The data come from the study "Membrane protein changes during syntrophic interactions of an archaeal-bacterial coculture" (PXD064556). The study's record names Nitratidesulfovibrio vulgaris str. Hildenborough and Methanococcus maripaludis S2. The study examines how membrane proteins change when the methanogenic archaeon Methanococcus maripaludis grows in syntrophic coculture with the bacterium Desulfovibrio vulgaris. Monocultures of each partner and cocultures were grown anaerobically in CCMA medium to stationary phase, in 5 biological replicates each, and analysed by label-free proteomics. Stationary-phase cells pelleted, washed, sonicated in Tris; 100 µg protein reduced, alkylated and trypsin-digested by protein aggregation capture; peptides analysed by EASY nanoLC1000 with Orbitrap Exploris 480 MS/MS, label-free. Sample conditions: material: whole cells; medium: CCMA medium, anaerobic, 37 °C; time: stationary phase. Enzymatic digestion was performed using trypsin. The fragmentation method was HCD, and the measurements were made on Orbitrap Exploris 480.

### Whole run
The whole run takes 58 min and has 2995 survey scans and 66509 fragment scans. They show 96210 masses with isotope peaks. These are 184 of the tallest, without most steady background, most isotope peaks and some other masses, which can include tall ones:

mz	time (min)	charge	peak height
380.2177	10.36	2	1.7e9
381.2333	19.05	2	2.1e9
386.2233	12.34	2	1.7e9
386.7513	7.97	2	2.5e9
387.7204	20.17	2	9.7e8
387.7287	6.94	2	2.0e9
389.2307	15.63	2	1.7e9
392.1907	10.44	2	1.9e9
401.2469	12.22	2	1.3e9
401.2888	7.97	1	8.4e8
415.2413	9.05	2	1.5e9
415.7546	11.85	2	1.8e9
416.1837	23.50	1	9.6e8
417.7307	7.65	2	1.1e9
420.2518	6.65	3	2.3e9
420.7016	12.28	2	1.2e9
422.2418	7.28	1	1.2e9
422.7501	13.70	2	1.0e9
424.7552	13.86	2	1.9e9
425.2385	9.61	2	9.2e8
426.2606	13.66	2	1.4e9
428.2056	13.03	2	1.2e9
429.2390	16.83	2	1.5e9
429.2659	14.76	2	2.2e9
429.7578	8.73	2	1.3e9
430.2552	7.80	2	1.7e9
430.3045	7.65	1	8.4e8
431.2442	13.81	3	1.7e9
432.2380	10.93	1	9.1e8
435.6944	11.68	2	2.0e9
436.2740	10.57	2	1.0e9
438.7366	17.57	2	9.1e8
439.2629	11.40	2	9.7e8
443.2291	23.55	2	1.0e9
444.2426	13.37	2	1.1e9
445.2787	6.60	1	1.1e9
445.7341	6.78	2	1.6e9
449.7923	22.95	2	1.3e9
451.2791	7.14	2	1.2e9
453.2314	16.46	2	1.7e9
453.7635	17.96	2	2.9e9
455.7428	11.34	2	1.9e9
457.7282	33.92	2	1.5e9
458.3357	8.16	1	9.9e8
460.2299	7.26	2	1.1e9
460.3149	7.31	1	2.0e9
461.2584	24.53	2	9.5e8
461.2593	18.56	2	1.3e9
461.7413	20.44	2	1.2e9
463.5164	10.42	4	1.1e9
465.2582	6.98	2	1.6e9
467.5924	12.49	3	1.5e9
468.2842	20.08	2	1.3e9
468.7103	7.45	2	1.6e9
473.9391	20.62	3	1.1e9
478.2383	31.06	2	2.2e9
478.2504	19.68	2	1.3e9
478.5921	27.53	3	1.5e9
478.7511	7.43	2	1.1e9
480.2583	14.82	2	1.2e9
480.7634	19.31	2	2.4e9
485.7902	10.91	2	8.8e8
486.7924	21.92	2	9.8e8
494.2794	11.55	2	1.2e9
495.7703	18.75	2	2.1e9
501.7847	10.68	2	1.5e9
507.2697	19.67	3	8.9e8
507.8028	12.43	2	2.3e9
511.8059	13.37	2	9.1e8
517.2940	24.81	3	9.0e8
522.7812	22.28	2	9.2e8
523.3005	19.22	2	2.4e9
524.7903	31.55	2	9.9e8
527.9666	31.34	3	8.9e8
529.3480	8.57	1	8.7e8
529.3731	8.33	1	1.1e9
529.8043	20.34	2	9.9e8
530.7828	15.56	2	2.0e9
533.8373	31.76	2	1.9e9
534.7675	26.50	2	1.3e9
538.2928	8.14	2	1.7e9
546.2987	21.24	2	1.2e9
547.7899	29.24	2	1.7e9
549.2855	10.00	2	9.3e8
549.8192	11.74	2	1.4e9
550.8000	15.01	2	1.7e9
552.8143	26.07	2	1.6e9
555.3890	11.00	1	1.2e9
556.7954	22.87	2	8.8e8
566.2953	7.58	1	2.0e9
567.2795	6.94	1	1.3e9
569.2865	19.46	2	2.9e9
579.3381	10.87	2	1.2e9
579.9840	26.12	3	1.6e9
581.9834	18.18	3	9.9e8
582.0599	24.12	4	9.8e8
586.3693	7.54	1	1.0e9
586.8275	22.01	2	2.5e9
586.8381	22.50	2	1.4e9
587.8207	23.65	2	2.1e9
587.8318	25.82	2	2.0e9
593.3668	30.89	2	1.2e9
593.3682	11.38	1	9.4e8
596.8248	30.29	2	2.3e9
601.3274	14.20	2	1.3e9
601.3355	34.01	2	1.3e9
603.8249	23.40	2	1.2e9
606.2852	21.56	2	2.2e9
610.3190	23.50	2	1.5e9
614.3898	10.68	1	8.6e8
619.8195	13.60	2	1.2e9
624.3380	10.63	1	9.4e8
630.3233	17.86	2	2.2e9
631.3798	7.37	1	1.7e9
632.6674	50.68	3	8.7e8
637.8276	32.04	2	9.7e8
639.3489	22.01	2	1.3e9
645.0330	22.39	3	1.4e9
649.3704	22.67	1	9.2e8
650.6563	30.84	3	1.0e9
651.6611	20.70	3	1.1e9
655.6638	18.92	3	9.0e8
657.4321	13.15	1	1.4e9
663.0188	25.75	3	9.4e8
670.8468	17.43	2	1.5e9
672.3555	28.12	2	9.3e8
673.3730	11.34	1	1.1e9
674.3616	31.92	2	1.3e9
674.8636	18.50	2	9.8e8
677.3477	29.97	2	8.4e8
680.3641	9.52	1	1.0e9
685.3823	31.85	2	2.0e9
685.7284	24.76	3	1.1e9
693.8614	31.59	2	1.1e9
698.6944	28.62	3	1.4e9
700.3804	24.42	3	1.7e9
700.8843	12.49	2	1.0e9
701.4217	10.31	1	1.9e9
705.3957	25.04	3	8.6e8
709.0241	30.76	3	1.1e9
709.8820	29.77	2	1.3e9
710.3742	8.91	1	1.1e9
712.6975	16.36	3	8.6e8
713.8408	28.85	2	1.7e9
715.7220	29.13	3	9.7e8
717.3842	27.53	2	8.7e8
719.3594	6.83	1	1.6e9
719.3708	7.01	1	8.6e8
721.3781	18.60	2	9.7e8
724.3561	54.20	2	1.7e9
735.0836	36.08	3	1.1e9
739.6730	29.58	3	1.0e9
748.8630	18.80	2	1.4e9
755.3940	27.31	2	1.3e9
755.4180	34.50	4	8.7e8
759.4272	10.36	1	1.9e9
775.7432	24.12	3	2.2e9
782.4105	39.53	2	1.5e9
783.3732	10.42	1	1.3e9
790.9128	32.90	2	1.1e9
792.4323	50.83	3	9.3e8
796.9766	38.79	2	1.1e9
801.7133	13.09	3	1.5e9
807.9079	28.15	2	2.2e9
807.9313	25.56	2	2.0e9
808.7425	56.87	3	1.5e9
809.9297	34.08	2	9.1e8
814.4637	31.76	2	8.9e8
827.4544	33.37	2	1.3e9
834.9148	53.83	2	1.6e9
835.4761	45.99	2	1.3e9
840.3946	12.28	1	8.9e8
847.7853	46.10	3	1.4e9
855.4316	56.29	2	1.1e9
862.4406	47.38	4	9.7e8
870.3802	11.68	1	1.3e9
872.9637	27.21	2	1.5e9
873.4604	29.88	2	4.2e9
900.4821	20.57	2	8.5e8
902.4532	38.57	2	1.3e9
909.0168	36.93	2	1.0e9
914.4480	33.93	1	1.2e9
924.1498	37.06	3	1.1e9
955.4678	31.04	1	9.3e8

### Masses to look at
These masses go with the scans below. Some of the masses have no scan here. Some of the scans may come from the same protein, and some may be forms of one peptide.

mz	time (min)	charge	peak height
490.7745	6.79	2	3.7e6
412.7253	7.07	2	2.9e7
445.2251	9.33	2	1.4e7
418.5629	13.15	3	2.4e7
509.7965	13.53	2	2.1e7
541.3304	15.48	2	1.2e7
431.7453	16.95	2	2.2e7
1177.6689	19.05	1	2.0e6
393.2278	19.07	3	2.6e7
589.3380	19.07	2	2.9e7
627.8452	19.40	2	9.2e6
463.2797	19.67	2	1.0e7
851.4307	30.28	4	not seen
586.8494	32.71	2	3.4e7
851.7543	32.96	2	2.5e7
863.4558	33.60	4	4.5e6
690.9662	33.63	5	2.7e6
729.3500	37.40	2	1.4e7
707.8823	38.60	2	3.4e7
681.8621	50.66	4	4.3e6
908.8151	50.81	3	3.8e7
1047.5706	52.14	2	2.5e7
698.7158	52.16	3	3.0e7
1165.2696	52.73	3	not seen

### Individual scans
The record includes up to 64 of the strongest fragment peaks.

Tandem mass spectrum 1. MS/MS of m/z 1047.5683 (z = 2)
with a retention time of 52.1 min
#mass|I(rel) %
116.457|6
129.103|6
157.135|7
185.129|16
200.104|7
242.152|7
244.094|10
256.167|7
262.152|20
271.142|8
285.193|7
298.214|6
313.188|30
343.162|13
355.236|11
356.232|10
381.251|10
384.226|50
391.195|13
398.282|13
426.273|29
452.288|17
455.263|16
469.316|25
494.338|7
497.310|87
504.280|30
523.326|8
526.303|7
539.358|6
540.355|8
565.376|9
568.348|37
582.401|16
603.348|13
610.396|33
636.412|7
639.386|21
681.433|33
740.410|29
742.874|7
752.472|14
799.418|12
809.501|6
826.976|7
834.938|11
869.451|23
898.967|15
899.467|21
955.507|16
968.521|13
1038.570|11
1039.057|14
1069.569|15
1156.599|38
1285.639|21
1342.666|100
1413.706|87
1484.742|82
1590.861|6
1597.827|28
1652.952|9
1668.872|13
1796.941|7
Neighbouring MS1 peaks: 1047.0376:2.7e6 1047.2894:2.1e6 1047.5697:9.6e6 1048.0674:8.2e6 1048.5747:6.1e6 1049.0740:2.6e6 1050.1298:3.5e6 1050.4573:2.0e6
Proposed peptide: ALIGAALAAGESTVEHVLESR [confident, 99%]
From: 3-phosphoshikimate 1-carboxyvinyltransferase (aroA, Q72EV5, Nitratidesulfovibrio vulgaris)
Fragment assignments: 1342.666 (y12), 497.310 (b6), 1413.706 (y13), 1484.742 (y14), 1156.599 (y10), 610.396 (b7), 681.433 (b8), 504.280 (y4), 313.188 (int. IGAA), 740.410 (y6), 426.273 (b5), 1597.827 (y15), 469.316 (a6), 869.451 (y7), 899.467 (y18^2+i), 1285.639 (y11), 262.152 (y2), 185.129 (b2), 955.507 (y19^2), 582.401 (a7), 898.967 (y18^2), 1069.569 (y9), 1039.057 (precursor-NH3^2), 752.472 (b9), 1668.872 (y16), 391.195 (y3), 603.348 (y5), 968.521 (y8), 799.418 (y15^2), 834.938 (y16^2), 1038.570 (precursor-H2O^2), 355.236 (b4), 157.135 (a2), 200.104 (int. GAA), 242.152 (int. IGA), 256.167 (int. AAL), 742.874 (y14^2), 298.214 (b3), 1590.861 (b17)

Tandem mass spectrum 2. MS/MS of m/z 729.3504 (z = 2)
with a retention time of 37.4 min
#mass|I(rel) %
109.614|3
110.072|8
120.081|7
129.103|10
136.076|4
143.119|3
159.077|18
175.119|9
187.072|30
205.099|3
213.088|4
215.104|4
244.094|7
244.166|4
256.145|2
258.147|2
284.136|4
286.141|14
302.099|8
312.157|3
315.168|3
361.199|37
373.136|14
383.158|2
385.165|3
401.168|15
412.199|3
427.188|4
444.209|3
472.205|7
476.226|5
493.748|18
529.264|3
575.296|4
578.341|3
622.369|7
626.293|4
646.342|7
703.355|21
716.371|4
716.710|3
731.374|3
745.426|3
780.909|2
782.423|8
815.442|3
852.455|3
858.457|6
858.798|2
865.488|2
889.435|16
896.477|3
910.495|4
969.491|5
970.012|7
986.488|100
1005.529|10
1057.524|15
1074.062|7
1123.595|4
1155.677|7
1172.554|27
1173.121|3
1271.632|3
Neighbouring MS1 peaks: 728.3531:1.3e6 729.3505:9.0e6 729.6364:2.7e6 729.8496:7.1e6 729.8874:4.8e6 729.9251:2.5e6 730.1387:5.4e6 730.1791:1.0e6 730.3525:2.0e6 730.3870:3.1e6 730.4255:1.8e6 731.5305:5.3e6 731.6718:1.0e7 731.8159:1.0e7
Proposed peptide: DAVDAPWGAVDWR [confident, 99%]
From: 3-phosphoshikimate 1-carboxyvinyltransferase (aroA, Q72EV5, Nitratidesulfovibrio vulgaris)
Fragment assignments: 986.488 (y8), 361.199 (y2), 187.072 (b2), 1172.554 (y10), 703.355 (y6), 493.748 (y8^2), 159.077 (a2), 889.435 (y7), 401.168 (b4), 1057.524 (y9), 286.141 (b3), 175.119 (y1), 472.205 (b5), 476.226 (y3), 215.104 (int. VD), 575.296 (y4), 626.293 (int. PWGAVD), 444.209 (a5), 529.264 (y9^2), 412.199 (int. APWG), 1271.632 (y11), 383.158 (b4-H2O), 258.147 (a3)

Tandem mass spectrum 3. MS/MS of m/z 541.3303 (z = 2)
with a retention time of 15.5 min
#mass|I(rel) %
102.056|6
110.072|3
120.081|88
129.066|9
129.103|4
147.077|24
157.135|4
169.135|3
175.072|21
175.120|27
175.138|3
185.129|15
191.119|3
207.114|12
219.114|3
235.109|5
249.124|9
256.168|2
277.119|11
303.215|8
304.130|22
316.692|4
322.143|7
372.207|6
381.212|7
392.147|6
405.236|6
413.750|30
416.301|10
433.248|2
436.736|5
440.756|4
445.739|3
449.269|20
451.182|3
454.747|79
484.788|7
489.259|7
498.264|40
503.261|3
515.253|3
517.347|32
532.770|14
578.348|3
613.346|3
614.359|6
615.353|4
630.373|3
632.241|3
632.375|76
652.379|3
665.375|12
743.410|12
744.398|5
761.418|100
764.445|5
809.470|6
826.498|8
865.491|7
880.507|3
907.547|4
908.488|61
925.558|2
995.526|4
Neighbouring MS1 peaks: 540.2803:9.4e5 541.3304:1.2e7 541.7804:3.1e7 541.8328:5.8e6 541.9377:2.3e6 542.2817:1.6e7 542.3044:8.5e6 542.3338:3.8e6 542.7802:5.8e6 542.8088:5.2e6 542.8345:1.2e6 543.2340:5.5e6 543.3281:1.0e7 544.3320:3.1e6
Proposed peptide: IAAPVGELRR [confident, 99%]
From: 3-phosphoshikimate 1-carboxyvinyltransferase (aroA, Q72EV5, Nitratidesulfovibrio vulgaris)
Fragment assignments: 413.750 (y7^2), 175.120 (y1), 449.269 (y8^2), 185.129 (b2), 826.498 (y7), 484.788 (y9^2), 405.236 (y7-NH3^2), 809.470 (y7-NH3), 102.056 (imm(E)), 157.135 (a2), 907.547 (b9), 440.756 (y8-NH3^2), 880.507 (y8-NH3), 630.373 (y5), 613.346 (y5-NH3), 256.168 (b3)
Likely also present: SSFEDTLKR, charge 2, m/z 541.78; its peaks: 175.072 (b2), 303.215 (y2), 322.143 (b3), 416.301 (y3), 451.182 (b4), 517.347 (y4), 632.375 (y5), 761.418 (y6), 908.488 (y7), 995.526 (y8)

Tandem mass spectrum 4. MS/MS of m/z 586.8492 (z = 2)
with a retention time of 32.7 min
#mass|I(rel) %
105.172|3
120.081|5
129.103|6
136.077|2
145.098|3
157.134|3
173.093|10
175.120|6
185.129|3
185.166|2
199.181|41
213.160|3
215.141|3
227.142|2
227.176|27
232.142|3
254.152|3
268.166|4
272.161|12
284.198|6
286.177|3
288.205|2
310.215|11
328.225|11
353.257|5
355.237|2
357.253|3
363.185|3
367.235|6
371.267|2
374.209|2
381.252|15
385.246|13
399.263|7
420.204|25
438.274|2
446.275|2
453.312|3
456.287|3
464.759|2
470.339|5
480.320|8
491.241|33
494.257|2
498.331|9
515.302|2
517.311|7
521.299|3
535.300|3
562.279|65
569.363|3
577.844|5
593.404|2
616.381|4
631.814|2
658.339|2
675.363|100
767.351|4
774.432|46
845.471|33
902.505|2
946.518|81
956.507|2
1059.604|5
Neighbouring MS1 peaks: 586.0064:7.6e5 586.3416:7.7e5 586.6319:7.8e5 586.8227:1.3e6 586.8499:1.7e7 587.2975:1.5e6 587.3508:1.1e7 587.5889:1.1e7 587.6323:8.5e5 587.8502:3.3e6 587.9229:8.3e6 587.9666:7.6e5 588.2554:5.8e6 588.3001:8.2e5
Proposed peptide: LLTAVLAAGMGR [confident, 99%]
From: 3-phosphoshikimate 1-carboxyvinyltransferase (aroA, Q72EV5, Nitratidesulfovibrio vulgaris)
Fragment assignments: 675.363 (y7), 946.518 (y10), 562.279 (y6), 774.432 (y8), 199.181 (a2), 491.241 (y5), 845.471 (y9), 227.176 (b2), 420.204 (y4), 381.252 (b4-H2O), 385.246 (int. LTAV), 272.161 (int. TAV), 310.215 (b3-H2O), 328.225 (b3), 173.093 (int. TA), 498.331 (b5), 480.320 (b5-H2O), 399.263 (b4), 175.120 (y1), 284.198 (int. AVL), 1059.604 (y11), 470.339 (a5), 577.844 (precursor-H2O^2), 268.166 (int. LTA-H2O), 145.098 (int. TA-CO), 521.299 (y11-H2O^2), 215.141 (int. LT), 363.185 (y3), 286.177 (int. LTA), 213.160 (int. VL), 232.142 (y2), 157.134 (int. LA-CO), 254.152 (int. TAV-H2O), 185.129 (int. LA), 464.759 (y10-H2O^2), 185.166 (int. VL-CO), 371.267 (a4), 658.339 (y7-NH3), 593.404 (b6-H2O), 355.237 (int. AVLA)

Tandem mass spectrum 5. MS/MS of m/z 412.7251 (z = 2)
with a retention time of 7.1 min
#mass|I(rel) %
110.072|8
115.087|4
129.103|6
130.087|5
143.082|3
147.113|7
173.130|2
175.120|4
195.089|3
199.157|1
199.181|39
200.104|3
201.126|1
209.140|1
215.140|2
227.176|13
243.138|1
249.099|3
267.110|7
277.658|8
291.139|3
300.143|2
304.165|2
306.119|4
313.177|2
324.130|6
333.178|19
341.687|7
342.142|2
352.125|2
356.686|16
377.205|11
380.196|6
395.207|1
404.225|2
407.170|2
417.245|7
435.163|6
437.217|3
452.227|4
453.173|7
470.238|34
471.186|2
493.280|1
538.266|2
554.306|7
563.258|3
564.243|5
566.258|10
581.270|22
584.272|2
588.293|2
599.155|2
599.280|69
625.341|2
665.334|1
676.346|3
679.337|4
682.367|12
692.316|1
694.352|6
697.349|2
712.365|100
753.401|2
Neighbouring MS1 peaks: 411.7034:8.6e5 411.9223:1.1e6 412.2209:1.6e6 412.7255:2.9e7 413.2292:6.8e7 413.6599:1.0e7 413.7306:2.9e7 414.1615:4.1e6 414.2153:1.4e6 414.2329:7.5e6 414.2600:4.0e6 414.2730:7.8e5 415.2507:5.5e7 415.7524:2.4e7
Proposed peptide: AAGAHIER [confident, 99%]
From: 3-phosphoshikimate 1-carboxyvinyltransferase (aroA, Q72EV5, Nitratidesulfovibrio vulgaris)
Fragment assignments: 333.178 (y6-NH3^2), 682.367 (y6), 377.205 (y7^2), 110.072 (imm(H)), 277.658 (y4^2), 417.245 (y3), 554.306 (y4), 341.687 (y6^2), 115.087 (a2), 175.120 (y1), 143.082 (b2), 200.104 (b3), 753.401 (y7), 313.177 (y5^2), 625.341 (y5), 304.165 (y2), 665.334 (y6-NH3)

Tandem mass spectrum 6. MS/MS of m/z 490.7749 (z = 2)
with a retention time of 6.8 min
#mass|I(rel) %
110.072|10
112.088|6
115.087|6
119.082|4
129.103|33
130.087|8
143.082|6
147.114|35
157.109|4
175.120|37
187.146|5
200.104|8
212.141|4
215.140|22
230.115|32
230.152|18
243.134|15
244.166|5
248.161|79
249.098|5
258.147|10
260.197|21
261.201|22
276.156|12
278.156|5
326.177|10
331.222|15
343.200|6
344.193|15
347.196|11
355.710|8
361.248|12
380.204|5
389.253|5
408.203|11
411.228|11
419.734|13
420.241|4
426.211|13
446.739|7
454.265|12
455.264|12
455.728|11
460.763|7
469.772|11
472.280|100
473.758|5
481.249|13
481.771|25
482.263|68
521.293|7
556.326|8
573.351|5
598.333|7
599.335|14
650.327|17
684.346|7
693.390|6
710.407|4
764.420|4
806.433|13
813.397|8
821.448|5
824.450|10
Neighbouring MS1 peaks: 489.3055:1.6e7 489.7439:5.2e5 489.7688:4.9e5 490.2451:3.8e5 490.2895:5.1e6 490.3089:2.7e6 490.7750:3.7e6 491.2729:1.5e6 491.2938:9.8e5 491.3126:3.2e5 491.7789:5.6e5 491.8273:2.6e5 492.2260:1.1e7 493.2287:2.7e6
Against scan 5, the neutral mass is about 156.10 Da heavier. The peaks in common include that scan's b2, b3 and y1. Shifted by that mass, divided by the ion's charge: that scan's y3 to 573.351 (y4 here), y4 to 710.407 (y5 here), y4^2 to 355.710 (y5^2 here), y6^2 to 419.734 (y7^2 here), y7^2 to 455.264 (y8^2 here).
Proposed peptide: AAGAHIERR [confident, 99%]
From: 3-phosphoshikimate 1-carboxyvinyltransferase (aroA, Q72EV5, Nitratidesulfovibrio vulgaris)
Fragment assignments: 482.263 (precursor-NH3^2), 175.120 (y1), 481.771 (precursor-H2O^2), 650.327 (b7), 331.222 (y2), 806.433 (b8), 419.734 (y7^2), 455.264 (y8^2), 347.196 (y5-NH3^2), 411.228 (y7-NH3^2), 408.203 (b5), 110.072 (imm(H)), 200.104 (b3), 556.326 (y4-NH3), 355.710 (y5^2), 446.739 (y8-NH3^2), 521.293 (b6), 112.088 (imm(R-NH3)), 693.390 (y5-NH3), 115.087 (a2), 143.082 (b2), 380.204 (a5), 573.351 (y4), 821.448 (y7-NH3), 710.407 (y5), 157.109 (y1-H2O), 764.420 (y6-NH3)

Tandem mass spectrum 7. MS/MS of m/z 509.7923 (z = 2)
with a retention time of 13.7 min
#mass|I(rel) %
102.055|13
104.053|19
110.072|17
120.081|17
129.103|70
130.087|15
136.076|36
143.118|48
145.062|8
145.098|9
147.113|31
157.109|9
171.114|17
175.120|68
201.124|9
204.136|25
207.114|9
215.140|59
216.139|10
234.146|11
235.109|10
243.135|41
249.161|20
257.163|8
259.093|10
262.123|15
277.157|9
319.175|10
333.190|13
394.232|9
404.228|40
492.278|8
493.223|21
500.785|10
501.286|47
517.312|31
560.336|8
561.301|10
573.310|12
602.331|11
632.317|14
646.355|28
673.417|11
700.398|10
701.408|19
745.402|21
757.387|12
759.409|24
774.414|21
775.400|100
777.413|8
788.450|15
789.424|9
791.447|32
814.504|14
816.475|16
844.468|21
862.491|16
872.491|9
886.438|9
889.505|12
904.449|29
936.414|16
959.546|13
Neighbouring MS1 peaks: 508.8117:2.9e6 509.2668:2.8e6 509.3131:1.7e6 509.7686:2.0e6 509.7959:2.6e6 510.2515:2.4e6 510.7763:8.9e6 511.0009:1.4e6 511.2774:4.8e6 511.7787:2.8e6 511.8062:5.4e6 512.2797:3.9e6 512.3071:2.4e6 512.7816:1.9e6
Proposed peptide: RAPGSYLVR [fairly confident, 90%]
From: 3-phosphoshikimate 1-carboxyvinyltransferase (aroA, Q72EV5, Nitratidesulfovibrio vulgaris)
Fragment assignments: 175.120 (y1), 501.286 (precursor-NH3^2), 136.076 (imm(Y)), 791.447 (y7), 745.402 (b7), 844.468 (b8), 774.414 (y7-NH3), 816.475 (a8), 862.491 (y8), 632.317 (b6), 500.785 (precursor-H2O^2), 157.109 (y1-H2O), 257.163 (y2-NH3)
Likely also present: LEEEIASAR, charge 2, m/z 509.27; its peaks: 243.135 (b2), 333.190 (y3), 404.228 (y4), 517.312 (y5), 646.355 (y6), 775.400 (y7)

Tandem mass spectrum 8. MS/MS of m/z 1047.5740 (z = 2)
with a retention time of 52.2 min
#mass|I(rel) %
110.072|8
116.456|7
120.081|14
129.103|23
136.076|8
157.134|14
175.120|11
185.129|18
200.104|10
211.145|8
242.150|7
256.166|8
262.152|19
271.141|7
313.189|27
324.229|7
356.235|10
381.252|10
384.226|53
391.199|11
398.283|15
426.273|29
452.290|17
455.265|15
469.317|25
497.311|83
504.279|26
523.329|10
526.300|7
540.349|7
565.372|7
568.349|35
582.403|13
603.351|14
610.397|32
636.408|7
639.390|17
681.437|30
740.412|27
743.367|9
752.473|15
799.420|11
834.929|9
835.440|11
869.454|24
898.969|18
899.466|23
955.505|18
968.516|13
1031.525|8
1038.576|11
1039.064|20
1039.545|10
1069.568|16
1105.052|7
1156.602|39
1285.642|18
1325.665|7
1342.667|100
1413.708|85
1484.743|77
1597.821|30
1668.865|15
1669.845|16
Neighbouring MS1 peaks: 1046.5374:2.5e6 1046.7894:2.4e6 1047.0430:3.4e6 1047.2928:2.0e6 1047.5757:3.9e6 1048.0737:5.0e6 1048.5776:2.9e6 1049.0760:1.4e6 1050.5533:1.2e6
The same precursor as scan 1 and at about the same time. The peaks in common include scan 1's y13, y14, y15, y15^2, y16, y16^2, y18^2 and y19^2.
Proposed peptide: ALIGAALAAGESTVEHVLESR [confident, 99%]
From: 3-phosphoshikimate 1-carboxyvinyltransferase (aroA, Q72EV5, Nitratidesulfovibrio vulgaris)
Fragment assignments: 1342.667 (y12), 1413.708 (y13), 497.311 (b6), 1484.743 (y14), 1156.602 (y10), 610.397 (b7), 1597.821 (y15), 681.437 (b8), 426.273 (b5), 740.412 (y6), 313.189 (int. IGAA), 504.279 (y4), 469.317 (a6), 869.454 (y7), 899.466 (y18^2+i), 1039.064 (precursor-NH3^2), 262.152 (y2), 185.129 (b2), 1285.642 (y11), 955.505 (y19^2), 898.969 (y18^2), 1069.568 (y9), 752.473 (b9), 1668.865 (y16), 603.351 (y5), 157.134 (a2), 968.516 (y8), 582.403 (a7), 1038.576 (precursor-H2O^2), 175.120 (y1), 391.199 (y3), 799.420 (y15^2), 200.104 (int. GAA), 834.929 (y16^2), 256.166 (int. AAL), 110.072 (imm(H)), 242.150 (int. IGA)

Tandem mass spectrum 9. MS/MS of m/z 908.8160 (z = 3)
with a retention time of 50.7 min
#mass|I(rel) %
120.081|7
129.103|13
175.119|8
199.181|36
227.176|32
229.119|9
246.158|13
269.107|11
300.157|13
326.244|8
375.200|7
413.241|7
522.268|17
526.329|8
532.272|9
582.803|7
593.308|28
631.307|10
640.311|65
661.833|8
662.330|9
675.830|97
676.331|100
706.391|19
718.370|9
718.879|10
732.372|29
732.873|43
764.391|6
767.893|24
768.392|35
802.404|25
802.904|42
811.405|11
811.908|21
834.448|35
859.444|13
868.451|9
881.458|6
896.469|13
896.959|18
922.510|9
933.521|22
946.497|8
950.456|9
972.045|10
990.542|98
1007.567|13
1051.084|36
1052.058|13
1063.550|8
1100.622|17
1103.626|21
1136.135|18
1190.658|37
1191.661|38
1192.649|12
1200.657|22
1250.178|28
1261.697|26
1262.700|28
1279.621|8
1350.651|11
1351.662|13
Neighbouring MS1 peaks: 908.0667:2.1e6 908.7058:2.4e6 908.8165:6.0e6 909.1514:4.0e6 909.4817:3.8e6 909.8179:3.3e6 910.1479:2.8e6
Proposed peptide: MHERPIGELTDALASLGVQIAFEAR [confident, 99%]
From: 3-phosphoshikimate 1-carboxyvinyltransferase (aroA, Q72EV5, Nitratidesulfovibrio vulgaris)
Fragment assignments: 676.331 (b12^2+i), 990.542 (y9), 675.830 (b12^2), 640.311 (b11^2), 732.873 (b13^2+i), 802.904 (b15-H2O^2+i), 1191.661 (y11+i), 1190.658 (y11), 834.448 (y7), 768.392 (b14^2+i), 732.372 (b13^2), 1262.700 (y12+i), 593.308 (y5), 1261.697 (y12), 802.404 (b15-H2O^2), 767.893 (b14^2), 933.521 (y8), 1103.626 (y10), 811.908 (b15^2+i), 706.391 (y6), 522.268 (y4), 300.157 (int. IGE), 859.444 (b16-NH3^2), 246.158 (y2), 1351.662 (b12+i), 896.469 (b17^2), 1350.651 (b12), 811.405 (b15^2), 269.107 (b2), 631.307 (b11-H2O^2), 950.456 (b8), 532.272 (b9^2), 1279.621 (b11), 175.119 (y1), 1063.550 (b9), 413.241 (int. IGEL), 375.200 (y3), 120.081 (imm(F)), 582.803 (b10^2), 764.391 (b6)

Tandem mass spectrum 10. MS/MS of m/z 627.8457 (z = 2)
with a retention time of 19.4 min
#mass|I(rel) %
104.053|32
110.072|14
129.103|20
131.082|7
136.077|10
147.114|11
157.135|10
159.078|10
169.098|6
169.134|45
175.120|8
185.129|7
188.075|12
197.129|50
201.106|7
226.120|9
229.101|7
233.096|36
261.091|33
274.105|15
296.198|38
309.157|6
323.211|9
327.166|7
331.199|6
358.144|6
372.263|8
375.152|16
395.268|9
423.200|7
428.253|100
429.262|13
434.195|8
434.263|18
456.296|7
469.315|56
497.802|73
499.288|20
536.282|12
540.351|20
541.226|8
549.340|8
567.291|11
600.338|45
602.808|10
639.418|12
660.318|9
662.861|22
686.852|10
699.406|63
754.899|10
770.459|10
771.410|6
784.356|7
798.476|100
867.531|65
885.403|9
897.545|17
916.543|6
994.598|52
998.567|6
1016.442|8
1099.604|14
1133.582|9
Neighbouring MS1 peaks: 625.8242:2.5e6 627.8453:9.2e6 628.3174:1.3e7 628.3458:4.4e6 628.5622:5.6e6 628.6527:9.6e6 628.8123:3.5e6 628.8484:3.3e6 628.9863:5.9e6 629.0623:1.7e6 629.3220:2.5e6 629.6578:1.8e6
Proposed peptide: MEPVVVTAPPSK [confident, 99%]
From: 3-phosphoshikimate 1-carboxyvinyltransferase (aroA, Q72EV5, Nitratidesulfovibrio vulgaris)
Fragment assignments: 428.253 (y4), 798.476 (y8), 497.802 (y10^2), 699.406 (y7), 994.598 (y10), 197.129 (int. PV), 169.134 (int. PV-CO), 600.338 (y6), 296.198 (int. PVV), 233.096 (a2), 261.091 (b2), 104.053 (imm(M)), 499.288 (y5), 129.103 (y1-H2O), 897.545 (y9), 147.114 (y1), 395.268 (int. PVVV), 169.098 (int. AP), 358.144 (b3), 331.199 (y3)
Likely also present: TGDTPSPQTMPMVAPPKK, charge 3, m/z 628.32; its peaks: 159.078 (b2), 274.105 (b3), 372.263 (y3), 375.152 (b4), 469.315 (y4), 540.351 (y5), 639.418 (y6), 770.459 (y7), 885.403 (b9), 1016.442 (b10), 1099.604 (y10)

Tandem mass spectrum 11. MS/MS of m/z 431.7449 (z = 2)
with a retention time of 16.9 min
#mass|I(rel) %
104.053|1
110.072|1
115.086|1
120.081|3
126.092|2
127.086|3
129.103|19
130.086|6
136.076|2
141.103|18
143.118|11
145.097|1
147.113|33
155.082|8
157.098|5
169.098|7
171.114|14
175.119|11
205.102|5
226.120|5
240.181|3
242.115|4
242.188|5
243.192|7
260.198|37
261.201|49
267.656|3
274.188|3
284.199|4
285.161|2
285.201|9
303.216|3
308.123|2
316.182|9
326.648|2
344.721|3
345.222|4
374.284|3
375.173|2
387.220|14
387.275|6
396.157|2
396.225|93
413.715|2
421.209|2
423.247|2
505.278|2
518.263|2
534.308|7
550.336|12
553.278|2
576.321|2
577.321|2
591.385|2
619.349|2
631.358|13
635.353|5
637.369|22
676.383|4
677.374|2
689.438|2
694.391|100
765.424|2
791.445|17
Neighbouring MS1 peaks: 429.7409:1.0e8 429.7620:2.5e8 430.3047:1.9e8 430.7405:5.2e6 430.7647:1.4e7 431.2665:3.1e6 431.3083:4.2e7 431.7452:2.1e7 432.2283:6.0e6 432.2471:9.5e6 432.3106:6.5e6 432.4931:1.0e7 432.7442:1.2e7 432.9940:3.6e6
Proposed peptide: APGSYLVR [confident, 99%]
From: 3-phosphoshikimate 1-carboxyvinyltransferase (aroA, Q72EV5, Nitratidesulfovibrio vulgaris)
Fragment assignments: 694.391 (y6), 396.225 (y7^2), 637.369 (y5), 141.103 (a2), 791.445 (y7), 387.220 (y7-H2O^2), 550.336 (y4), 175.119 (y1), 155.082 (int. PG), 169.098 (b2), 387.275 (y3), 226.120 (b3), 676.383 (y6-H2O), 242.115 (int. PGS), 274.188 (y2), 127.086 (int. PG-CO), 421.209 (int. GSYL), 308.123 (int. GSY), 518.263 (int. PGSYL), 136.076 (imm(Y))

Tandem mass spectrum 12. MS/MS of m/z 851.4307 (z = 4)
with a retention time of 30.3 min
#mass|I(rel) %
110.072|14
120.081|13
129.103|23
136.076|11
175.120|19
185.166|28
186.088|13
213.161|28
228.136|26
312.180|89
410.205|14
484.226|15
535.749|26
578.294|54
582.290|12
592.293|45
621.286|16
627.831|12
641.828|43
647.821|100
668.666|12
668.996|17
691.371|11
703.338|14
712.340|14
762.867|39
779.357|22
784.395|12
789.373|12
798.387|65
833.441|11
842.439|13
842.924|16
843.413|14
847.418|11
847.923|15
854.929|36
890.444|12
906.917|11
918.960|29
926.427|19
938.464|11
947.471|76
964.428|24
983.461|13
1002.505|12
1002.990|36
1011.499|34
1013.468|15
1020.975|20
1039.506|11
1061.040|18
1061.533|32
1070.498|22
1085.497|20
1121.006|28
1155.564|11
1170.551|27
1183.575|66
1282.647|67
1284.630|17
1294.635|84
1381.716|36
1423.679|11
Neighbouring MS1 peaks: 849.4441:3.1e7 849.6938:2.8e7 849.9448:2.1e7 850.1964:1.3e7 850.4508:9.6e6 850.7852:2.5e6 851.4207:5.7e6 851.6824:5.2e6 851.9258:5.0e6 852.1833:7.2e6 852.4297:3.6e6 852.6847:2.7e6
Proposed peptide: AGVNAEERADGLVVQGGALATEPGTLFSAHGDHR [confident, 99%]
From: 3-phosphoshikimate 1-carboxyvinyltransferase (aroA, Q72EV5, Nitratidesulfovibrio vulgaris)
Fragment assignments: 647.821 (y12^2), 312.180 (y2), 1294.635 (y12), 947.471 (y19^2), 1282.647 (b13), 1183.575 (b12), 798.387 (y15^2), 592.293 (b12^2), 641.828 (b13^2), 762.867 (y14^2), 854.929 (y16^2), 1002.990 (y20-NH3^2), 1381.716 (b14), 1011.499 (y20^2), 1061.533 (y21^2+i), 918.960 (y18^2), 185.166 (int. LV-CO), 213.161 (int. LV), 228.136 (b3), 535.749 (b11^2), 779.357 (y7), 1070.498 (b11), 926.427 (y8), 175.120 (y1), 1061.040 (y21^2), 621.286 (y5), 847.923 (b18^2), 484.226 (y4), 1013.468 (b10), 703.338 (y13-H2O^2), 110.072 (imm(H)), 712.340 (y13^2), 120.081 (imm(F)), 186.088 (int. NA), 789.373 (y15-H2O^2), 890.444 (y17^2), 1039.506 (y9), 938.464 (y19-H2O^2), 1423.679 (y13)

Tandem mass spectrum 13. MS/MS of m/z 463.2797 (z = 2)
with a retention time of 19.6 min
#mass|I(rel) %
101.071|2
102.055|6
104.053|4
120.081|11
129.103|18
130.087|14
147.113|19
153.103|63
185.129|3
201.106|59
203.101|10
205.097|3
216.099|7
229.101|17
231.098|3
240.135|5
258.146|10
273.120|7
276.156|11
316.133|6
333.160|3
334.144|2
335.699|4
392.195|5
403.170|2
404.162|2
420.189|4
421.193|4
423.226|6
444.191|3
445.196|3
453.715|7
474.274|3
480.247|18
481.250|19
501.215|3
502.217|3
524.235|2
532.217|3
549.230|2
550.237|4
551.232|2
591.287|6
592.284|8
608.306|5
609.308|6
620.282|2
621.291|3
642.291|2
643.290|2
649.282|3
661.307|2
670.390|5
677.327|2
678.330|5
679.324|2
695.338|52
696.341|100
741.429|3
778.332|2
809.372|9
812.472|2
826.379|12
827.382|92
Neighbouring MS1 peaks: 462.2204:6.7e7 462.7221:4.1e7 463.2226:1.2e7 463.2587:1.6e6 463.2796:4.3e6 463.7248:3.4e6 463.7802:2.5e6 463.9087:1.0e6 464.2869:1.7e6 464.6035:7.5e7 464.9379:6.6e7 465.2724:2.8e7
Against scan 3, this peptide measures about 156.10 Da lighter. Shared peaks include that scan's b2. Moved by the same mass, divided by the ion's charge: scan 3's y5 to 474.274 (y4 here), y7 to 670.390 (y6 here), y7^2 to 335.699 (y6^2 here).
Proposed peptide: IAAPVGELR [fairly confident, 90%]
From: 3-phosphoshikimate 1-carboxyvinyltransferase (aroA, Q72EV5, Nitratidesulfovibrio vulgaris)
Fragment assignments: 102.055 (imm(E)), 670.390 (y6), 335.699 (y6^2), 185.129 (b2), 741.429 (y7), 474.274 (y4), 812.472 (y8)

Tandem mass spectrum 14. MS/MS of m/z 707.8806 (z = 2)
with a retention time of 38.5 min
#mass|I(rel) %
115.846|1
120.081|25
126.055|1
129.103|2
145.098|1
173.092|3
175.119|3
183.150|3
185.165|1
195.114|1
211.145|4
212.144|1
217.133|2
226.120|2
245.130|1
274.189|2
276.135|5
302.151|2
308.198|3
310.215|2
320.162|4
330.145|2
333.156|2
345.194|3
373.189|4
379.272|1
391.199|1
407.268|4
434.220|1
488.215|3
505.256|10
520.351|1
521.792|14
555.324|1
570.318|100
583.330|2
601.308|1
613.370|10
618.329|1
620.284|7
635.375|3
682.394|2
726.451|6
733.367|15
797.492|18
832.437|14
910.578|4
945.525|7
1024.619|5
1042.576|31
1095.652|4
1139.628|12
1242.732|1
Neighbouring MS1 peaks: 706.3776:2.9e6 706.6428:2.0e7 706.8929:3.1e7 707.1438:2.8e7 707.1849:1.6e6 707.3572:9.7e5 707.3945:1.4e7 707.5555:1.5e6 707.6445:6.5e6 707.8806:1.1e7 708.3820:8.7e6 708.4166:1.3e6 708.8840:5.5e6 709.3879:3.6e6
Proposed peptide: AGFPPLVIDAAGMR [confident, 99%]
From: 3-phosphoshikimate 1-carboxyvinyltransferase (aroA, Q72EV5, Nitratidesulfovibrio vulgaris)
Fragment assignments: 570.318 (y11^2), 1042.576 (y10), 120.081 (imm(F)), 733.367 (y7), 832.437 (y8), 521.792 (y10^2), 1139.628 (y11), 505.256 (y5), 945.525 (y9), 620.284 (y6), 276.135 (b3), 211.145 (int. PL), 407.268 (int. PPLV), 373.189 (b4), 308.198 (int. PPL), 345.194 (a4), 183.150 (int. PL-CO), 635.375 (int. PPLVID), 175.119 (y1), 310.215 (int. PLV), 217.133 (int. FP-CO), 583.330 (b6), 682.394 (b7), 302.151 (int. GFP), 520.351 (int. PPLVI), 195.114 (int. PP), 434.220 (y4), 245.130 (int. FP)

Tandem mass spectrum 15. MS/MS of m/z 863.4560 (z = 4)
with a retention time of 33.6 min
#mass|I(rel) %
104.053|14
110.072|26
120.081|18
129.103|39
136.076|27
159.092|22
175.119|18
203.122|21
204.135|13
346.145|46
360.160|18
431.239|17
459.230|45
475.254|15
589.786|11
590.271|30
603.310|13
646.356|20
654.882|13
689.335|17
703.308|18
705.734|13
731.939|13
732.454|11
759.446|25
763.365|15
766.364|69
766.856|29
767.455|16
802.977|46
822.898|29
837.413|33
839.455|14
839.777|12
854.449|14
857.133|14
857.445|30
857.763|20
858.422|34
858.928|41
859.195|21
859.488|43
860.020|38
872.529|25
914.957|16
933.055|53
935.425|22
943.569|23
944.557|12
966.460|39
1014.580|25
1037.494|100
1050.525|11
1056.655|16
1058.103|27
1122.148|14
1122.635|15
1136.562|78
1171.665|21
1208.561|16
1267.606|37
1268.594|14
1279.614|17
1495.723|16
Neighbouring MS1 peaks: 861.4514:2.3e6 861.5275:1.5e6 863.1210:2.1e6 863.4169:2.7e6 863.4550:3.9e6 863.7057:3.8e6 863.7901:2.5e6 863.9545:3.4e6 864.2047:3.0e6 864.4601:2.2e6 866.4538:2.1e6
Proposed peptide: AGSYRVEGDWSGASYFLAAGAVGPRPVRVEGLR [fairly confident, 90%]
From: 3-phosphoshikimate 1-carboxyvinyltransferase (aroA, Q72EV5, Nitratidesulfovibrio vulgaris)
Fragment assignments: 933.055 (y18^2), 802.977 (y16^2), 858.928 (precursor-H2O^4), 1058.103 (y20^2), 136.076 (imm(Y)), 1014.580 (y19^2), 159.092 (imm(W)), 935.425 (b9), 859.195 (precursor-NH3^4), 120.081 (imm(F)), 703.308 (b14-H2O^2), 175.119 (y1), 767.455 (y15^2), 763.365 (b7), 839.455 (y24^3), 731.939 (y14^2), 705.734 (y20^3)
Likely also present: MVDLMVAEAYQGDVGK, charge 2, m/z 863.42; its peaks: 204.135 (y2), 346.145 (b3), 459.230 (b4), 475.254 (y5), 590.271 (b5), 603.310 (y6), 689.335 (b6), 837.413 (y8), 966.460 (y9), 1037.494 (y10), 1136.562 (y11), 1267.606 (y12), 1495.723 (y14)

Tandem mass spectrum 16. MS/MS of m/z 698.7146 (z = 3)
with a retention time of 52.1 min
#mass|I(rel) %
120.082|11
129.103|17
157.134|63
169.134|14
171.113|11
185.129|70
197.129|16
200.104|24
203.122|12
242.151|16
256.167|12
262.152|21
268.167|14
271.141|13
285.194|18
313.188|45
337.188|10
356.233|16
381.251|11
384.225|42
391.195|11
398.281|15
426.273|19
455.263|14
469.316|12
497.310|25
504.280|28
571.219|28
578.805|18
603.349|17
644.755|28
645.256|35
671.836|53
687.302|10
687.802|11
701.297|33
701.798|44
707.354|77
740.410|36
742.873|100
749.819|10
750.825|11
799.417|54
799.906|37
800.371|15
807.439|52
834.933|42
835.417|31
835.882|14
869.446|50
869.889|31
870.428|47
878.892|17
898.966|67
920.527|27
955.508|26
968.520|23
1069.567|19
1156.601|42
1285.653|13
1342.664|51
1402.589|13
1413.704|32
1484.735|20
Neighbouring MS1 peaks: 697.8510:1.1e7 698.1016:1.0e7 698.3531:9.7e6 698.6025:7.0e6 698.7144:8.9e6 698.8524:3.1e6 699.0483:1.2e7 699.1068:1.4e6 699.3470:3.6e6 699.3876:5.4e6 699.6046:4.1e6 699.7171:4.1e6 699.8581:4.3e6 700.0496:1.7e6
Same neutral mass as scan 1, at another charge and at about the same time. Shared peaks include that scan's y12, y13, y14, y14^2, y15^2, y16^2, y18^2 and y19^2.
Proposed peptide: ALIGAALAAGESTVEHVLESR [confident, 99%]
From: 3-phosphoshikimate 1-carboxyvinyltransferase (aroA, Q72EV5, Nitratidesulfovibrio vulgaris)
Fragment assignments: 742.873 (y14^2), 707.354 (y13^2), 185.129 (b2), 898.966 (y18^2), 157.134 (a2), 799.417 (y15^2), 671.836 (y12^2), 1342.664 (y12), 869.446 (y7), 313.188 (int. IGAA), 1156.601 (y10), 834.933 (y16^2), 740.410 (y6), 1413.704 (y13), 504.280 (y4), 920.527 (b11-H2O), 955.508 (y19^2), 497.310 (b6), 200.104 (int. GAA), 968.520 (y8), 262.152 (y2), 1484.735 (y14), 1069.567 (y9), 426.273 (b5), 578.805 (y10^2), 603.349 (y5), 242.151 (int. IGA), 398.281 (a5), 1285.653 (y11), 256.167 (int. AAL), 469.316 (a6), 391.195 (y3), 171.113 (int. IG)

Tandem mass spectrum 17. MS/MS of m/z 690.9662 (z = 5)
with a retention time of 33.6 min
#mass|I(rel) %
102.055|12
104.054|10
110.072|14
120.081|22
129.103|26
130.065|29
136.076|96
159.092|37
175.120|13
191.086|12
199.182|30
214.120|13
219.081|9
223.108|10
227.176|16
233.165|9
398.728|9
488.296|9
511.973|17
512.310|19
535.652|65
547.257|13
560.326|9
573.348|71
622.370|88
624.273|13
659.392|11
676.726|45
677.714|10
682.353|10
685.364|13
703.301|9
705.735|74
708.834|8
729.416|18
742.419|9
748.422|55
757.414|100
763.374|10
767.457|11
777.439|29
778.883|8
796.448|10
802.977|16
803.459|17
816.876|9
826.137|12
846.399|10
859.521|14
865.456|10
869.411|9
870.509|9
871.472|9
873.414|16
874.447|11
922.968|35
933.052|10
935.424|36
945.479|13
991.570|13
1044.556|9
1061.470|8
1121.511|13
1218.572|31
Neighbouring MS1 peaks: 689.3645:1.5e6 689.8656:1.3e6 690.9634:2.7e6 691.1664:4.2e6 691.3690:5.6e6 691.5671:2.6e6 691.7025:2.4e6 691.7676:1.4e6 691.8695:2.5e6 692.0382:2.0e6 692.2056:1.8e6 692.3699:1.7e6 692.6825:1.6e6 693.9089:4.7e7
Same neutral mass as scan 15, in a different charge state and at about the same time. Recurring here: scan 15's b7, b9, y1, y15^2, y16^2, y18^2 and y20^3.
Proposed peptide: AGSYRVEGDWSGASYFLAAGAVGPRPVRVEGLR [fairly confident, 90%]
From: 3-phosphoshikimate 1-carboxyvinyltransferase (aroA, Q72EV5, Nitratidesulfovibrio vulgaris)
Fragment assignments: 136.076 (imm(Y)), 622.370 (y18^3), 705.735 (y20^3), 573.348 (y17^3), 535.652 (y16^3), 748.422 (y22^3), 676.726 (y19^3), 159.092 (imm(W)), 935.424 (b9), 777.439 (y23^3), 120.081 (imm(F)), 512.310 (y15^3+i), 729.416 (y21^3), 511.973 (y15^3), 802.977 (y16^2), 859.521 (y17^2), 1121.511 (b10), 624.273 (b12-H2O^2), 175.120 (y1), 102.055 (imm(E)), 767.457 (y15^2), 659.392 (y12-NH3^2), 763.374 (b7), 933.052 (y18^2), 488.296 (y14^3)

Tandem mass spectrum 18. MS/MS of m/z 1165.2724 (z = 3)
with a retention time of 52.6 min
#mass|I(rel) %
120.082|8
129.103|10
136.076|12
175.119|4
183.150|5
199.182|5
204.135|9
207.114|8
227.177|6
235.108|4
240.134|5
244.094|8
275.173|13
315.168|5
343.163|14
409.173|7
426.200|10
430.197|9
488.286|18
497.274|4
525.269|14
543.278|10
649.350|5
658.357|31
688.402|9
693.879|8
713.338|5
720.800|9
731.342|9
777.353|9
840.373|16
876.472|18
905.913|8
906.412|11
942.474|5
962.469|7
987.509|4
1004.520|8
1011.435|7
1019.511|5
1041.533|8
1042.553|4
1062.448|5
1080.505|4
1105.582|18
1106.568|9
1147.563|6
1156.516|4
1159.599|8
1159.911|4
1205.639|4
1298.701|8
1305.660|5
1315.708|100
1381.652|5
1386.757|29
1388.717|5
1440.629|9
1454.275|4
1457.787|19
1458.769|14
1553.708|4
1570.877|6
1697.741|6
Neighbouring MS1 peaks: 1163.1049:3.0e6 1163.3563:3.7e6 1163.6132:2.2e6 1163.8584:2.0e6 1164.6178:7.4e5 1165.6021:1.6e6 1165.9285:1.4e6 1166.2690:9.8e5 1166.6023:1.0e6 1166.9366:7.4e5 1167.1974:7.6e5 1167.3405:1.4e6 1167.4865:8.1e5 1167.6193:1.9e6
Proposed peptide: GGEVSIGMDESSQYLSGLLLAAPLTQGMTVNVAGK [fairly confident, 90%]
From: 3-phosphoshikimate 1-carboxyvinyltransferase (aroA, Q72EV5, Nitratidesulfovibrio vulgaris)
Fragment assignments: 1315.708 (y13), 658.357 (y13^2), 1386.757 (y14), 1457.787 (y15), 876.472 (y9), 1105.582 (y11), 488.286 (y5), 343.163 (b4), 525.269 (b6-H2O), 275.173 (y3), 136.076 (imm(Y)), 129.103 (y1-H2O), 543.278 (b6), 688.402 (y7), 204.135 (y2), 430.197 (b5), 731.342 (b8), 693.879 (y14^2), 244.094 (b3), 1159.599 (precursor-NH3^3), 1004.520 (y10), 1298.701 (y13-NH3), 227.177 (int. LL), 1570.877 (y16), 1697.741 (b17), 713.338 (b8-H2O), 199.182 (int. LL-CO), 315.168 (a4), 1062.448 (b11), 240.134 (int. AAP), 649.350 (y13-H2O^2), 497.274 (int. PLTQG), 987.509 (y10-NH3), 1553.708 (b15)

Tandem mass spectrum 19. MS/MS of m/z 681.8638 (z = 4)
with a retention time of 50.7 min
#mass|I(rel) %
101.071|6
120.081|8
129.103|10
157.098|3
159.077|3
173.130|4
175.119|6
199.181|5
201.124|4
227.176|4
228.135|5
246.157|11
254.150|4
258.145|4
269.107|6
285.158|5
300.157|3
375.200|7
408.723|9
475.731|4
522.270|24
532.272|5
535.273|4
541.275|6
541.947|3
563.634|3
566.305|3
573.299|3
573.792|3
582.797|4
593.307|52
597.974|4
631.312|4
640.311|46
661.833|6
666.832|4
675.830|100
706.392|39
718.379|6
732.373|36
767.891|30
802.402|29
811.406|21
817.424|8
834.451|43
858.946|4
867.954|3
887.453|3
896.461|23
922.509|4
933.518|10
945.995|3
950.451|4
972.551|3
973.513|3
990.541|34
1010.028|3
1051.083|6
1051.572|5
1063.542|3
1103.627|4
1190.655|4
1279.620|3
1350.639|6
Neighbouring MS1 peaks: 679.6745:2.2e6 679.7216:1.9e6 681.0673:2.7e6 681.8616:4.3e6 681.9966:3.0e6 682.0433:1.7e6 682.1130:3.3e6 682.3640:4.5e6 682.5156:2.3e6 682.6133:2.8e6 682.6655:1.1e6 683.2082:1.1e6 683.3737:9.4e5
Same neutral mass as scan 9, at another charge and at about the same time. The peaks in common include that scan's y4, y5, y6, y7, y8, y9, y10 and y11.
Proposed peptide: MHERPIGELTDALASLGVQIAFEAR [confident, 99%]
From: 3-phosphoshikimate 1-carboxyvinyltransferase (aroA, Q72EV5, Nitratidesulfovibrio vulgaris)
Fragment assignments: 675.830 (b12^2), 593.307 (y5), 640.311 (b11^2), 834.451 (y7), 706.392 (y6), 732.373 (b13^2), 990.541 (y9), 767.891 (b14^2), 802.402 (b15-H2O^2), 522.270 (y4), 896.461 (b17^2), 811.406 (b15^2), 246.157 (y2), 129.103 (int. GV-CO), 933.518 (y8), 408.723 (y7-H2O^2), 120.081 (imm(F)), 817.424 (y7-NH3), 375.200 (y3), 101.071 (imm(Q)), 541.275 (b15^3), 175.119 (y1), 269.107 (b2), 532.272 (b9^2), 228.135 (int. VQ), 285.158 (int. GVQ), 858.946 (b16-H2O^2), 950.451 (b8), 666.832 (b12-H2O^2), 631.312 (b11-H2O^2), 258.145 (int. SLG), 582.797 (b10^2), 201.124 (int. SL), 173.130 (int. SL-CO), 1190.655 (y11), 475.731 (b8^2), 597.974 (b17^3), 1103.627 (y10), 1063.542 (b9), 887.453 (b17-H2O^2), 973.513 (y9-NH3), 1279.620 (b11), 1010.028 (b19^2), 867.954 (b16^2), 945.995 (b18^2), 157.098 (int. GV), 159.077 (int. AS), 300.157 (int. IGE), 573.792 (b10-H2O^2)

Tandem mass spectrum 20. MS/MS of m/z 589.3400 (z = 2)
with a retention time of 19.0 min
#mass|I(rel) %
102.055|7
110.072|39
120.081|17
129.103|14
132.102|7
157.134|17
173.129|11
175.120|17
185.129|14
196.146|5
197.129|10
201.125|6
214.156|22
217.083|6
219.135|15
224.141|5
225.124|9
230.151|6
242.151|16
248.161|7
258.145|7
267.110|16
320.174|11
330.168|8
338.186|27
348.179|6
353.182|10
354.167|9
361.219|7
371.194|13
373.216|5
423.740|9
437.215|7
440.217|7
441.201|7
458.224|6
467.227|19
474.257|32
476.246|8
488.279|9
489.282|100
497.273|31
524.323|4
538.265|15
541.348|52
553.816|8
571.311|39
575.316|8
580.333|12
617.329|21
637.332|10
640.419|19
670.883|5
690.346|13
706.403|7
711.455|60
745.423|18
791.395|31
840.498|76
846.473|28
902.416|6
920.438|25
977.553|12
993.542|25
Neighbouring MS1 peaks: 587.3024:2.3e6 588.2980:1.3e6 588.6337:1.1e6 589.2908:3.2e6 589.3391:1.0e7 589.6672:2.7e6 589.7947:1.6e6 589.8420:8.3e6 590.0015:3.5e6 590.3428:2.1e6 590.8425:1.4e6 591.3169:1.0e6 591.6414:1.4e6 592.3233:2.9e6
Proposed peptide: SLHEAVPGLVR [confident, 99%]
From: 3-phosphoshikimate 1-carboxyvinyltransferase (aroA, Q72EV5, Nitratidesulfovibrio vulgaris)
Fragment assignments: 489.282 (y9^2), 840.498 (y8), 711.455 (y7), 541.348 (y5), 110.072 (imm(H)), 338.186 (b3), 640.419 (y6), 467.227 (b4), 175.120 (y1), 267.110 (int. HE), 538.265 (b5), 977.553 (y9), 580.333 (precursor-H2O^2), 173.129 (a2), 320.174 (b3-H2O), 637.332 (b6), 197.129 (int. VP), 102.055 (imm(E)), 437.215 (int. HEAV), 201.125 (b2), 524.323 (y5-NH3)

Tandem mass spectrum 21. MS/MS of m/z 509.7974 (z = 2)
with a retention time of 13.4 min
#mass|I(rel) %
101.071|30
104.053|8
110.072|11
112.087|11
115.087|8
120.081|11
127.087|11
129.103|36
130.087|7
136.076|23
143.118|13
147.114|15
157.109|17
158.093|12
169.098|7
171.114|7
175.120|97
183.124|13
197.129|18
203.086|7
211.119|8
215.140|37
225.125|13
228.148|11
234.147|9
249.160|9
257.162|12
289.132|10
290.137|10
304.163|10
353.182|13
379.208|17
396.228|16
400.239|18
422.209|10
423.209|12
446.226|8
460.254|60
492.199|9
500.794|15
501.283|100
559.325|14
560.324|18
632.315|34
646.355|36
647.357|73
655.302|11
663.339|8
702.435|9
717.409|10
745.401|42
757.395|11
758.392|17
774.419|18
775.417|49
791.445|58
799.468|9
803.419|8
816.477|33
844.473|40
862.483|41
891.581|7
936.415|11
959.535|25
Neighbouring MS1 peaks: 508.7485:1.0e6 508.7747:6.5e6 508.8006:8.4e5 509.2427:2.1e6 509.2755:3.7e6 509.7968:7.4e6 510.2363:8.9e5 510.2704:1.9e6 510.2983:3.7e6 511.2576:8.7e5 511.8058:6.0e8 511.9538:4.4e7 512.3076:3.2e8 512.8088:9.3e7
The same precursor as scan 7 and at about the same time. Shared peaks include that scan's b6, b7, b8, y1, y7 and y8.
Proposed peptide: RAPGSYLVR [confident, 99%]
From: 3-phosphoshikimate 1-carboxyvinyltransferase (aroA, Q72EV5, Nitratidesulfovibrio vulgaris)
Fragment assignments: 501.283 (precursor-NH3^2), 175.120 (y1), 791.445 (y7), 745.401 (b7), 862.483 (y8), 844.473 (b8), 632.315 (b6), 816.477 (a8), 136.076 (imm(Y)), 774.419 (y7-NH3), 157.109 (y1-H2O), 396.228 (y7^2), 500.794 (precursor-H2O^2), 257.162 (y2-NH3), 158.093 (y1-NH3), 112.087 (imm(R-NH3)), 228.148 (b2), 717.409 (a7), 211.119 (b2-NH3)

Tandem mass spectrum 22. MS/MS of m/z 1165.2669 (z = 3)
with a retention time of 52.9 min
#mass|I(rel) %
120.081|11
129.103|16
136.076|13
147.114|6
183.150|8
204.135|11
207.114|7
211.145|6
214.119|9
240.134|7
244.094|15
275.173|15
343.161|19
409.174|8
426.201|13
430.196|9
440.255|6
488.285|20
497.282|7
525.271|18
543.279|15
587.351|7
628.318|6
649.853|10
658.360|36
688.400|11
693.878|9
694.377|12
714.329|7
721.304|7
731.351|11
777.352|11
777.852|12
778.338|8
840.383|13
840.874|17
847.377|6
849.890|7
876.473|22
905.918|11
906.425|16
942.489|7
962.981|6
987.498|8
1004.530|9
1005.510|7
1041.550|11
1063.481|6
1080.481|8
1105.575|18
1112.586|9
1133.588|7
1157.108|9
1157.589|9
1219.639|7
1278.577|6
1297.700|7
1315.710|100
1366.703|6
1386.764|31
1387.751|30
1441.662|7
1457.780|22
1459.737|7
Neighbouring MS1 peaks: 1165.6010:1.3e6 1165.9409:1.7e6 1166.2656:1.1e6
Same precursor as scan 18 and at about the same time. Shared peaks include that scan's y9, y10, y11, y13, y13^2, y14, y14^2 and y15.
Proposed peptide: GGEVSIGMDESSQYLSGLLLAAPLTQGMTVNVAGK [confident, 99%]
From: 3-phosphoshikimate 1-carboxyvinyltransferase (aroA, Q72EV5, Nitratidesulfovibrio vulgaris)
Fragment assignments: 1315.710 (y13), 658.360 (y13^2), 1386.764 (y14), 1457.780 (y15), 876.473 (y9), 488.285 (y5), 343.161 (b4), 1105.575 (y11), 525.271 (b6-H2O), 129.103 (y1-H2O), 275.173 (y3), 543.279 (b6), 244.094 (b3), 136.076 (imm(Y)), 694.377 (y14^2+i), 688.400 (y7), 731.351 (b8), 204.135 (y2), 649.853 (y13-NH3^2), 1004.530 (y10), 693.878 (y14^2), 430.196 (b5), 214.119 (int. VN), 183.150 (int. PL-CO), 987.498 (y10-NH3), 1297.700 (y13-H2O), 240.134 (int. AAP), 587.351 (y6), 628.318 (int. PLTQGM), 211.145 (int. PL), 147.114 (y1), 440.255 (int. PLTQ)

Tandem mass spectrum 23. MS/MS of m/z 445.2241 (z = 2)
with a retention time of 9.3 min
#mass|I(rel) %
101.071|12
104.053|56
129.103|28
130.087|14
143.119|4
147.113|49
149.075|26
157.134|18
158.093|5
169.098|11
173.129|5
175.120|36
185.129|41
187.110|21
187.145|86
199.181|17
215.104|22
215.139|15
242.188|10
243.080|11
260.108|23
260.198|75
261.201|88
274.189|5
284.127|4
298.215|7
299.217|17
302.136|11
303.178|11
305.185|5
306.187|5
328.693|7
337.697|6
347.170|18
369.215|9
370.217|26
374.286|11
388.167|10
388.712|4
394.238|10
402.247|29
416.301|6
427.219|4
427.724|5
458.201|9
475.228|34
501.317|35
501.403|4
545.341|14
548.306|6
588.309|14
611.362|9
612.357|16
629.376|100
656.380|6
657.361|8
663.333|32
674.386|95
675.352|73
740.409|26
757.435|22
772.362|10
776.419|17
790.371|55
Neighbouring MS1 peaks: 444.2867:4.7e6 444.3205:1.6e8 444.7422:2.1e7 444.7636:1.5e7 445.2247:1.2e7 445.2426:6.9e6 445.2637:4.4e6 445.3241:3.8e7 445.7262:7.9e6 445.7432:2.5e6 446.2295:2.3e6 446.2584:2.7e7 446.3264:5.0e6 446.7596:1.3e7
Proposed peptide: VDSLQGDR [confident, 99%]
From: 3-phosphoshikimate 1-carboxyvinyltransferase (aroA, Q72EV5, Nitratidesulfovibrio vulgaris)
Fragment assignments: 675.352 (y6), 790.371 (y7), 175.120 (y1), 475.228 (y4), 215.104 (b2), 187.110 (a2), 347.170 (y3), 588.309 (y5), 101.071 (imm(Q)), 302.136 (b3), 772.362 (y7-H2O), 458.201 (y4-NH3), 158.093 (y1-NH3), 284.127 (b3-H2O)

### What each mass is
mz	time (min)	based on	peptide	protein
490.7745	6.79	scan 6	AAGAHIERR	aroA
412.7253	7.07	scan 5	AAGAHIER	aroA
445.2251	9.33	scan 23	VDSLQGDR	aroA
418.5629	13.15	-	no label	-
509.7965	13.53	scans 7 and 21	RAPGSYLVR	aroA
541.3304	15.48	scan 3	IAAPVGELRR	aroA
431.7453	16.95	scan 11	APGSYLVR	aroA
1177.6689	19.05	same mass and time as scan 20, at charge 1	SLHEAVPGLVR	aroA
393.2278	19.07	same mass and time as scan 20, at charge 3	SLHEAVPGLVR	aroA
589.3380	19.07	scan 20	SLHEAVPGLVR	aroA
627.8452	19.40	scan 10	MEPVVVTAPPSK	aroA
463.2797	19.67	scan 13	IAAPVGELR	aroA
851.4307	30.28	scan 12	AGVNAEERADGLVVQGGALATEPGTLFSAHGDHR	aroA
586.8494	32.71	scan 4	LLTAVLAAGMGR	aroA
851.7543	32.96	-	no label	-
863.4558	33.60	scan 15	AGSYRVEGDWSGASYFLAAGAVGPRPVRVEGLR	aroA
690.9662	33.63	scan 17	AGSYRVEGDWSGASYFLAAGAVGPRPVRVEGLR	aroA
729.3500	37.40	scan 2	DAVDAPWGAVDWR	aroA
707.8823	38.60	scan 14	AGFPPLVIDAAGMR	aroA
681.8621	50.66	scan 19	MHERPIGELTDALASLGVQIAFEAR	aroA
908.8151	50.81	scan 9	MHERPIGELTDALASLGVQIAFEAR	aroA
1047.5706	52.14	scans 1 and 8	ALIGAALAAGESTVEHVLESR	aroA
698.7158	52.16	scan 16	ALIGAALAAGESTVEHVLESR	aroA
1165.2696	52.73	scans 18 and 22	GGEVSIGMDESSQYLSGLLLAAPLTQGMTVNVAGK	aroA

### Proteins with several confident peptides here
- Scans 1, 2, 3, 4, 5, 6, 7, 8, 9, 10, 11, 12, 13, 14, 15, 16, 17, 18, 19, 20, 21, 22 and 23: 17 peptides of 3-phosphoshikimate 1-carboxyvinyltransferase (aroA, Q72EV5, Nitratidesulfovibrio vulgaris). These scans cover residues 1-12, 18-38, 49-65, 92-103, 112-185, 213-236, 246-286 and 357-400 of its 439 residues.